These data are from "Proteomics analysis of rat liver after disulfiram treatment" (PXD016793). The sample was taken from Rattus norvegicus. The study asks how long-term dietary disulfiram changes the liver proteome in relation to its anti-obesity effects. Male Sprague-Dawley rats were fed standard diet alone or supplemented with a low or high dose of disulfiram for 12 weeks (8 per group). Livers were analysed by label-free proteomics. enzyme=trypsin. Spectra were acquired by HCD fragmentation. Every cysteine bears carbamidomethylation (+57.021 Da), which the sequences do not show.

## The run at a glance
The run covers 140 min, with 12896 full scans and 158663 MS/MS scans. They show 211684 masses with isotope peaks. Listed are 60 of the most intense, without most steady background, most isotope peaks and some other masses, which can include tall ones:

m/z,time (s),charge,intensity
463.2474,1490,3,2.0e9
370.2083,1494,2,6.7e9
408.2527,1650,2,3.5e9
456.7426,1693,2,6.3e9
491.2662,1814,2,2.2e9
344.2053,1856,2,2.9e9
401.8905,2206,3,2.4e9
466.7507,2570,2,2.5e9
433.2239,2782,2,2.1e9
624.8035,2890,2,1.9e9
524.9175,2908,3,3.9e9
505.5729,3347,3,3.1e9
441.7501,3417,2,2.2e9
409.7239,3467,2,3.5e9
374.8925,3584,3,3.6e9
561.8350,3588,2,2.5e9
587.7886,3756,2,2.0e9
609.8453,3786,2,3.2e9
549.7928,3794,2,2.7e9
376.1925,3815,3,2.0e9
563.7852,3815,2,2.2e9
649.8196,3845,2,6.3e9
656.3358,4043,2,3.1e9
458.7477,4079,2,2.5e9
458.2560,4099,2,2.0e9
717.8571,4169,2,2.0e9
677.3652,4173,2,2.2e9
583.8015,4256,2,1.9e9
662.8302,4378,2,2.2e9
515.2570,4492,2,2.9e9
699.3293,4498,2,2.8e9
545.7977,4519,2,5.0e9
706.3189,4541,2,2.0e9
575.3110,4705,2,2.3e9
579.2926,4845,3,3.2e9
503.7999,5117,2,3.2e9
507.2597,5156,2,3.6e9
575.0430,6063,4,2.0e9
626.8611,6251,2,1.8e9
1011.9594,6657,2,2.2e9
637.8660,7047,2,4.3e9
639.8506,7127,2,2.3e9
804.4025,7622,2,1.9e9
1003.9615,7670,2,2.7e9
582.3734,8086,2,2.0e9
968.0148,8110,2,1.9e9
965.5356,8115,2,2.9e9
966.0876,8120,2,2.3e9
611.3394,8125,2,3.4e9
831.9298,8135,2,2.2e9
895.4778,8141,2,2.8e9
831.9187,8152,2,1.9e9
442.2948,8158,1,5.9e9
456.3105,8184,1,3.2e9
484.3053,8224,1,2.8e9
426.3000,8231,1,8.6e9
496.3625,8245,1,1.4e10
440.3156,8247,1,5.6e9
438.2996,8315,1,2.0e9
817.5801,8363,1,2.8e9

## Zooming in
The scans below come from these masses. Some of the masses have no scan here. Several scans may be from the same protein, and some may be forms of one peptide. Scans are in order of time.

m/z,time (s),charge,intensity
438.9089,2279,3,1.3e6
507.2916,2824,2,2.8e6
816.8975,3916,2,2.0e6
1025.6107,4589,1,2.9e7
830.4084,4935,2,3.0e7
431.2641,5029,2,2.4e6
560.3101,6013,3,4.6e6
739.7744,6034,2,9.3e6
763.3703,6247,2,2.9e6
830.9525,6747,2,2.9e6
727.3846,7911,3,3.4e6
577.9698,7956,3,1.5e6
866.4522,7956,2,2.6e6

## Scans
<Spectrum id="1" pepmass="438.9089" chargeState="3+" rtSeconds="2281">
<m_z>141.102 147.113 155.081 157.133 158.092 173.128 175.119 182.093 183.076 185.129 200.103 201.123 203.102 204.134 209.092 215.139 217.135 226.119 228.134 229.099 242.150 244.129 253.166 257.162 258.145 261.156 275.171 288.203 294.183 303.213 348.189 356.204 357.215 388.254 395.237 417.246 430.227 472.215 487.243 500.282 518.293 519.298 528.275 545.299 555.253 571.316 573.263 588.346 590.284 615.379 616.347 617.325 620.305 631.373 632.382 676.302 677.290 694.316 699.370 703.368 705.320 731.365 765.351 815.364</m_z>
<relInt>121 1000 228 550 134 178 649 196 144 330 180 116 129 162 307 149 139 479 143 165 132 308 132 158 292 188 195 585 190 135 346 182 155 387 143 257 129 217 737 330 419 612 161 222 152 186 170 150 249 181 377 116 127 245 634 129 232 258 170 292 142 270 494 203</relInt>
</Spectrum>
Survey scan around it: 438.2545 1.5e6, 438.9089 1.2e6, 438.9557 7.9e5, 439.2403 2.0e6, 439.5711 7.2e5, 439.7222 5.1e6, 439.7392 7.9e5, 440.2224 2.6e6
Candidate: LRTEAQAQELR (98%)
Source protein: FYVE and coiled-coil domain-containing protein 1 (Fyco1, D3Z9D2)
Assigned peaks: y1-NH3 158.092 | y1 175.119 | b2-NH3 253.166 | y2 288.203 | y3 417.246 | b4 500.282 | y4-NH3 528.275 | y4 545.299 | b5 571.316 | y5 616.347 | b6 699.370

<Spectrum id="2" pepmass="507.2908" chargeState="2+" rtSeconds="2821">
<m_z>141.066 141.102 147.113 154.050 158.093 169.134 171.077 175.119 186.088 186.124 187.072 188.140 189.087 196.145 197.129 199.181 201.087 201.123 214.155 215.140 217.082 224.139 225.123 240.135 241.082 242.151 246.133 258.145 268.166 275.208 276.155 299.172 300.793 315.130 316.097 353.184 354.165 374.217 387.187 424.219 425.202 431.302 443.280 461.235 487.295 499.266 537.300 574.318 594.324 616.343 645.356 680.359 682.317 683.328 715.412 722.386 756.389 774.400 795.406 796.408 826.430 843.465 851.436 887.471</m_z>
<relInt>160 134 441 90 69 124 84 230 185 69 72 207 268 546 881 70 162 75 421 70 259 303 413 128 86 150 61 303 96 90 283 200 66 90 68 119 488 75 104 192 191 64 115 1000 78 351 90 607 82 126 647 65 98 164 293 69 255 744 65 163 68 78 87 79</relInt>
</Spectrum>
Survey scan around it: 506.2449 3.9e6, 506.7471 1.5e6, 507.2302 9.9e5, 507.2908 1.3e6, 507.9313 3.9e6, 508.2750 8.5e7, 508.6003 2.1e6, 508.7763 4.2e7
Candidate: NAILDQLAR (60%)
Assigned peaks: a2 158.093 | y1 175.119 | b2 186.088 | b3 299.172 | y4 487.295 | y6 715.412
Another precursor seems to contribute: QLEALGQEK, charge 2, m/z 508.27; its peaks: y1 147.113 | b2 242.151 | y2 276.155 | y4 461.235 | y5 574.318 | y6 645.356 | y7 774.400

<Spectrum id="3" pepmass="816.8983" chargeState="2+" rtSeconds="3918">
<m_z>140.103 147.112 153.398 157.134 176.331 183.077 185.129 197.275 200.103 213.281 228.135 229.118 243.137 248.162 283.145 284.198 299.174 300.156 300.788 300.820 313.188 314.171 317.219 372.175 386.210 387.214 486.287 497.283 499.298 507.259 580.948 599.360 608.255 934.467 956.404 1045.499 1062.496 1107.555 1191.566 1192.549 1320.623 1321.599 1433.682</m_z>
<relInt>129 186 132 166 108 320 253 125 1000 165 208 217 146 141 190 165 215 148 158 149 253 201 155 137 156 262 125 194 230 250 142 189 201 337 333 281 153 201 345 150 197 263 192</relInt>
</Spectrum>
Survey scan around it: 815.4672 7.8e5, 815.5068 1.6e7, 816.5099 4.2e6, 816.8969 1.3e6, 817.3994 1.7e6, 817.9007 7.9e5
Candidate: AQLEEQGQELQMTK (99%)
Source protein: FYVE and coiled-coil domain-containing protein 1 (Fyco1, D3Z9D2)
Assigned peaks: y1 147.112 | b2-NH3 183.077 | b2 200.103 | y2 248.162 | b3 313.188 | LEE internal 372.175 | y4 507.259 | y8 934.467 | y9-NH3 1045.499 | y10 1191.566 | y11 1320.623 | y12 1433.682

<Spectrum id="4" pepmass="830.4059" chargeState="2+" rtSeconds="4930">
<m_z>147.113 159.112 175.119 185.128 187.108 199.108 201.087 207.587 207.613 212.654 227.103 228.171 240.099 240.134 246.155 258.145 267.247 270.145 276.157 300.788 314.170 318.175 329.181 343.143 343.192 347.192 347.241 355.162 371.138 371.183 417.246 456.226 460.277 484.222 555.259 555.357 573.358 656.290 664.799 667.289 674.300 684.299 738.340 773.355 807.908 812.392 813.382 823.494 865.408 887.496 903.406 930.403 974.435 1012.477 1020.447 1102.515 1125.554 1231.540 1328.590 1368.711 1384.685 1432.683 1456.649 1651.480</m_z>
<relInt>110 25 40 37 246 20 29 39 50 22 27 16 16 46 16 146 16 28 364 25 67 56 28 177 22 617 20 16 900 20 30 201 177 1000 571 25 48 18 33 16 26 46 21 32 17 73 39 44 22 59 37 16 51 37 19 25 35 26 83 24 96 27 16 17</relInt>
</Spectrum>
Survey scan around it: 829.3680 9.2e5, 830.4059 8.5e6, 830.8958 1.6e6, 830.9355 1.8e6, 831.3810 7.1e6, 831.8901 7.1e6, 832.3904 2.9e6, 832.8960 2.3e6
Candidate: none found

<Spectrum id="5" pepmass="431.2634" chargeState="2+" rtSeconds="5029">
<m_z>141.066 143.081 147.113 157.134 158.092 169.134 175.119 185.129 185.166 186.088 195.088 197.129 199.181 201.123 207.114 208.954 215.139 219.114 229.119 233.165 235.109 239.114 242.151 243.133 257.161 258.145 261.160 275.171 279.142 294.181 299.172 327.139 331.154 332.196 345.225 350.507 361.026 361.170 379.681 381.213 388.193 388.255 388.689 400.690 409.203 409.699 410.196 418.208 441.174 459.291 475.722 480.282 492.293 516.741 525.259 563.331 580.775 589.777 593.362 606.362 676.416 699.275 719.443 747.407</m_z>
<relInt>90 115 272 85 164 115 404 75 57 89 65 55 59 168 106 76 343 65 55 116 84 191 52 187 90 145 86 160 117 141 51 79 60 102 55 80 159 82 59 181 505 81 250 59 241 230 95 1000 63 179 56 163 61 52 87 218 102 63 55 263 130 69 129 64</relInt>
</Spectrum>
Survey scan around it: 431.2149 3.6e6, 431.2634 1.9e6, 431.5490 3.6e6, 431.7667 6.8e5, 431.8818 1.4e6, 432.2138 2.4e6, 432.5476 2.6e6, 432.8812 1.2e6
Candidate: AALFALQK (99%)
Source protein: Methionine synthase (Mtr, Q9Z2Q4)
Assigned peaks: b2 143.081 | y1 147.113 | y2-H2O 257.161 | y2-NH3 258.145 | y2 275.171 | y3 388.255 | y4 459.291 | y5 606.362 | y6 719.443

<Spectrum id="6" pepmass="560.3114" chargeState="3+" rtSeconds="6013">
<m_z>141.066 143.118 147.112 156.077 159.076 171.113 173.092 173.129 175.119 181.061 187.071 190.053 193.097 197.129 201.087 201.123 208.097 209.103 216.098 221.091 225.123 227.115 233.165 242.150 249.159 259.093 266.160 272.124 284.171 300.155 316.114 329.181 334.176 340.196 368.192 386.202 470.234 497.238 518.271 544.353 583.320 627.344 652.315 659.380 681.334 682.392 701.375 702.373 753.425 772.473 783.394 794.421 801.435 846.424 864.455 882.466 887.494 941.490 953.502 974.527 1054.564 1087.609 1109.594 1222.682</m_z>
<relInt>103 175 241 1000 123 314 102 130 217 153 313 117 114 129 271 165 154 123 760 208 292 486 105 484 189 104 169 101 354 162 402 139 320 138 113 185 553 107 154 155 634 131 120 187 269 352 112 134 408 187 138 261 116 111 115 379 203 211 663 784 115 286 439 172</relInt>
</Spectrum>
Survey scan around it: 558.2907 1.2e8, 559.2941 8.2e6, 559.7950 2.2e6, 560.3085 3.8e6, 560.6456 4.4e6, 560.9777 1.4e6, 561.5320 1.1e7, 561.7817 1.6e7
Candidate: LQSQLGVAEAVLGEHK (99%)
Source protein: FYVE and coiled-coil domain-containing protein 1 (Fyco1, D3Z9D2)
Assigned peaks: y1 147.112 | b2-NH3 225.123 | b2 242.150 | y2-H2O 266.160 | AEA internal 272.124 | y2 284.171 | VAE internal 300.155 | b3 329.181 | SQLG internal 386.202 | y4 470.234 | y10-NH3(2+) 518.271 | y5 583.320 | b6 627.344 | y6 682.392 | y7 753.425 | y8-H2O 864.455 | y8 882.466 | y9 953.502 | y11 1109.594 | y12 1222.682

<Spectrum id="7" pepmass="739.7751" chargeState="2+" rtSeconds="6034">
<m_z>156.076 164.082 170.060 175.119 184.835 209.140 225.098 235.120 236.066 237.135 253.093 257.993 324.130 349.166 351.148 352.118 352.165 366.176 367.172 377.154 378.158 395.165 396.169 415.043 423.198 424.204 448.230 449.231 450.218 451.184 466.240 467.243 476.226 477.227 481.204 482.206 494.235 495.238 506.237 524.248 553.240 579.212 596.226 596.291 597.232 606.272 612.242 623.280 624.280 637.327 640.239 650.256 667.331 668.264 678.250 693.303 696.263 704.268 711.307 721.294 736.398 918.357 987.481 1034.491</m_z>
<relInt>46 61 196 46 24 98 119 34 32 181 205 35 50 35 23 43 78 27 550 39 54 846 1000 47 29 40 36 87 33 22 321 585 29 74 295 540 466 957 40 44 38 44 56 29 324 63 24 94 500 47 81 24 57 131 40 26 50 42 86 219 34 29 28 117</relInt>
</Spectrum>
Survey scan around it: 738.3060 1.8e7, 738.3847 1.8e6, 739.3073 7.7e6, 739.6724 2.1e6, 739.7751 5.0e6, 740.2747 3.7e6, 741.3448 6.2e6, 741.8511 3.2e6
Candidate: no peptide assigned

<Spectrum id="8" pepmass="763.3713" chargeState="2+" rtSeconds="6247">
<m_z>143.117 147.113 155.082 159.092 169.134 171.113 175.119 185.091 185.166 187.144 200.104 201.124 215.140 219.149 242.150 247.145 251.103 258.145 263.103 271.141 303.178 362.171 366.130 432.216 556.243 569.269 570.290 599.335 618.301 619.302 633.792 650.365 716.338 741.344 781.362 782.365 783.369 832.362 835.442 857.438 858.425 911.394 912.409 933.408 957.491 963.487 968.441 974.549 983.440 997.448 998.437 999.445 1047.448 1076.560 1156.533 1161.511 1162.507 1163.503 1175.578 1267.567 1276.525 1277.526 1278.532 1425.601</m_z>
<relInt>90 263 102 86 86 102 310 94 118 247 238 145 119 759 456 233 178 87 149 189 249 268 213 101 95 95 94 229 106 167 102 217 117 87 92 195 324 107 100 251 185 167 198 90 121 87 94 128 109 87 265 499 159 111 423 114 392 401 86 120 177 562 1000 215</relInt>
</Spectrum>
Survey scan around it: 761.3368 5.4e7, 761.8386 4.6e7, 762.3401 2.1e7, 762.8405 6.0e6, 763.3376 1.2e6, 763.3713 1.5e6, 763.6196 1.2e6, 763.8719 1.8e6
Candidate: IQQPDLDFYCVK (90%)
Source protein: Ubiquitin carboxyl-terminal hydrolase MINDY-1 (Mindy1, Q5BJQ2)
Assigned peaks: y1 147.113 | b2 242.150 | y4 569.269 | y10-H2O(2+) 633.792 | y5 716.338 | y9 1156.533 | y10-NH3 1267.567

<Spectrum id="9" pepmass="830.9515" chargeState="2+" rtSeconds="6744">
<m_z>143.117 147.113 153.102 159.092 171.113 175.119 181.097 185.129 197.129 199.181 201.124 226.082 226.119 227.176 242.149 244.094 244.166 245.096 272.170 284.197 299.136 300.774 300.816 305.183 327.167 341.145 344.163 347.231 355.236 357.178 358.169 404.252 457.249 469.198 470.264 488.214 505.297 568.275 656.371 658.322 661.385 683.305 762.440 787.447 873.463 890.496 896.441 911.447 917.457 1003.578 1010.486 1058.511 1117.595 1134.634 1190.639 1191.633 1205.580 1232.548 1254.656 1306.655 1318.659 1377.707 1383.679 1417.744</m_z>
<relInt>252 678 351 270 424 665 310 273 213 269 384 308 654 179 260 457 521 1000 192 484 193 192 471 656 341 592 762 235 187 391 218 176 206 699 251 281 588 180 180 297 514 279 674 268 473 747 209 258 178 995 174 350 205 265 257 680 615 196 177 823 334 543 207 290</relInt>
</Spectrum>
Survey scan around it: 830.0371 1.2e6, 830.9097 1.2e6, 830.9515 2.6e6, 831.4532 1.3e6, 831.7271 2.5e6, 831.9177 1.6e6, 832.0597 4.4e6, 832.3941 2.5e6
Candidate: LGIADGMLQTGVTVGTK (99%)
Source protein: Reticulon 4 interacting protein 1 (Rtn4ip1, A0ABK0LH61)
Assigned peaks: a2 143.117 | y1 147.113 | b2-H2O 153.102 | b2 171.113 | IA internal 185.129 | VT internal 201.124 | LQ internal 242.149 | ADG internal 244.094 | b3 284.197 | y3 305.183 | b4 355.236 | GIAD internal 357.178 | y4 404.252 | b5 470.264 | y5 505.297 | b7 658.322 | y7 661.385 | y8 762.440 | y9-NH3 873.463 | y9 890.496 | y10 1003.578 | y11-NH3 1117.595 | y11 1134.634 | y12 1191.633 | y13 1306.655 | y14 1377.707

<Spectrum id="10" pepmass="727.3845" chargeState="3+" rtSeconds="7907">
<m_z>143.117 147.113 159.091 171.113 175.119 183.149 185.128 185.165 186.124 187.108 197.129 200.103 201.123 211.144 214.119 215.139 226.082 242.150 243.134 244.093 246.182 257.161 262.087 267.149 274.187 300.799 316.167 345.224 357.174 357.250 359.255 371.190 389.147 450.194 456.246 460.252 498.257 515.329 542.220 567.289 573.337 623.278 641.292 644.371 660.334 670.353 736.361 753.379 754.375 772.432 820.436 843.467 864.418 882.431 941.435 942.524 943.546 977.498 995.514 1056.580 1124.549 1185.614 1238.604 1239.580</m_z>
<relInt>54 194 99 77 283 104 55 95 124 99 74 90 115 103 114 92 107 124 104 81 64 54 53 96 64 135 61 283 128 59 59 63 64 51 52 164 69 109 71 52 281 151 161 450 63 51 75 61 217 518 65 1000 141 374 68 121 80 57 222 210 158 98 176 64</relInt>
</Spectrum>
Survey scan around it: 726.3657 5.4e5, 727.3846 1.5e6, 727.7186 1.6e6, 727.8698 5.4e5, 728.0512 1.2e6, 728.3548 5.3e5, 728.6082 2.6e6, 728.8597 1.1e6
Candidate: ETSHSVLQLENVAQALDAVR (99%)
Source protein: FYVE and coiled-coil domain-containing protein 1 (Fyco1, D3Z9D2)
Assigned peaks: VA-CO internal 143.117 | VA internal 171.113 | y1 175.119 | AL internal 185.128 | NV-CO internal 186.124 | SV internal 187.108 | AQ internal 200.103 | NV internal 214.119 | LE-CO internal 215.139 | EN-H2O internal 226.082 | LQ internal 242.150 | LE internal 243.134 | EN internal 244.093 | y2-NH3 257.161 | y2 274.187 | y3 345.224 | LEN internal 357.174 | QLE internal 371.190 | LENV internal 456.246 | y4 460.252 | b9(2+) 498.257 | b5 542.220 | y5 573.337 | b6-H2O 623.278 | b6 641.292 | y6 644.371 | b12-H2O(2+) 660.334 | b7-H2O 736.361 | b7 754.375 | y7 772.432 | y8 843.467 | b8-H2O 864.418 | b8 882.431 | b9-H2O 977.498 | b9 995.514 | y10 1056.580 | b10 1124.549 | y11 1185.614 | b11 1238.604

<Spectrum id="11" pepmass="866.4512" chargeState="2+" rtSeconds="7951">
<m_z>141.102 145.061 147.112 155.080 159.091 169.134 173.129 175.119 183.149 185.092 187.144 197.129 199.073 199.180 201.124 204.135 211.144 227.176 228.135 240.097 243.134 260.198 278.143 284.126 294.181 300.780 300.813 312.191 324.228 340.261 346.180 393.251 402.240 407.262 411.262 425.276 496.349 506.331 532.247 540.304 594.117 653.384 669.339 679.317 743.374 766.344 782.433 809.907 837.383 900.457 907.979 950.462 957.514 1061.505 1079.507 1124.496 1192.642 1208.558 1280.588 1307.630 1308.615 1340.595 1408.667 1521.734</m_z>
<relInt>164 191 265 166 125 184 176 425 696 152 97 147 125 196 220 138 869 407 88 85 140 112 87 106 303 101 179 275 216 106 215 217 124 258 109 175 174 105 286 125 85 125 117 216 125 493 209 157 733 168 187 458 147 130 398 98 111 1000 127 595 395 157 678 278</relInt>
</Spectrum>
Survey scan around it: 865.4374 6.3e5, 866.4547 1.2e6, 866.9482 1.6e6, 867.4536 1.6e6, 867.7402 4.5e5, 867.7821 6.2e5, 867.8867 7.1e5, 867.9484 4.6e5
Candidate: LPLTVEEIASFGEGNR (99%)
Source protein: FYVE and coiled-coil domain-containing protein 1 (Fyco1, D3Z9D2)
Assigned peaks: TV-CO internal 173.129 | y1 175.119 | a2 183.149 | TV internal 201.124 | b2 211.144 | EI internal 243.134 | PLT-H2O internal 294.181 | PLT internal 312.191 | b3 324.228 | y3 346.180 | b4-H2O 407.262 | PLTV internal 411.262 | b4 425.276 | b5-H2O 506.331 | y5 532.247 | PLTVE internal 540.304 | b6 653.384 | y6 679.317 | y7 766.344 | b7 782.433 | y15(2+) 809.907 | y8 837.383 | y9 950.462 | y10-H2O 1061.505 | y10 1079.507 | y11 1208.558 | y12 1307.630 | y13 1408.667 | y14 1521.734

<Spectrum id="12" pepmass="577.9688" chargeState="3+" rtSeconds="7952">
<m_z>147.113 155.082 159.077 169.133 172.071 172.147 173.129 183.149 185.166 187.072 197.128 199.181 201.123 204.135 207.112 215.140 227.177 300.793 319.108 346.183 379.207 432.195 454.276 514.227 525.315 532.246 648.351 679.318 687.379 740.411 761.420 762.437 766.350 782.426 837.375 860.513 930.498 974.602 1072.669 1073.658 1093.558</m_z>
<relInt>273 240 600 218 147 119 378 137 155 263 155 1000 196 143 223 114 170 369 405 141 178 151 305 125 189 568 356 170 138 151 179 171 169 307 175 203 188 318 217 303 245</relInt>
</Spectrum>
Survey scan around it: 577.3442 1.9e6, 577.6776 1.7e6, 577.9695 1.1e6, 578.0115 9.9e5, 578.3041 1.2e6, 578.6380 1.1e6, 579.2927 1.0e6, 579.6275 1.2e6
The same neutral mass as scan 11, at another charge and at about the same time. Shared peaks include that scan's b7, y3, y5, y6, y7 and y8.
Candidate: LPLTVEEIASFGEGNR (90%)
Source protein: FYVE and coiled-coil domain-containing protein 1 (Fyco1, D3Z9D2)
Assigned peaks: a2 183.149 | y3 346.183 | y5-H2O 514.227 | y5 532.246 | y6 679.318 | y7 766.350 | b7 782.426 | y8 837.375

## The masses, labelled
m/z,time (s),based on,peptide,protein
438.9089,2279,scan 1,LRTEAQAQELR,Fyco1
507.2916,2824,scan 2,NAILDQLAR (uncertain),-
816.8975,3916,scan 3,AQLEEQGQELQMTK,Fyco1
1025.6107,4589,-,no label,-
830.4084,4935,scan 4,no label,-
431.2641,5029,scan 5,AALFALQK,Mtr
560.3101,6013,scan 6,LQSQLGVAEAVLGEHK,Fyco1
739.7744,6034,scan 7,no label,-
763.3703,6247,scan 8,IQQPDLDFYCVK,Mindy1
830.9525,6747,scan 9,LGIADGMLQTGVTVGTK,Rtn4ip1
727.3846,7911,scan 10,ETSHSVLQLENVAQALDAVR,Fyco1
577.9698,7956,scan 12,LPLTVEEIASFGEGNR,Fyco1
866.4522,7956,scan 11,LPLTVEEIASFGEGNR,Fyco1

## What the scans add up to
- Scans 1, 3, 6, 10, 11 and 12: 5 peptides of FYVE and coiled-coil domain-containing protein 1 (Fyco1, D3Z9D2). These scans cover residues 326-345, 699-709, 782-797, 1003-1016 and 1323-1338 of its 1451 residues.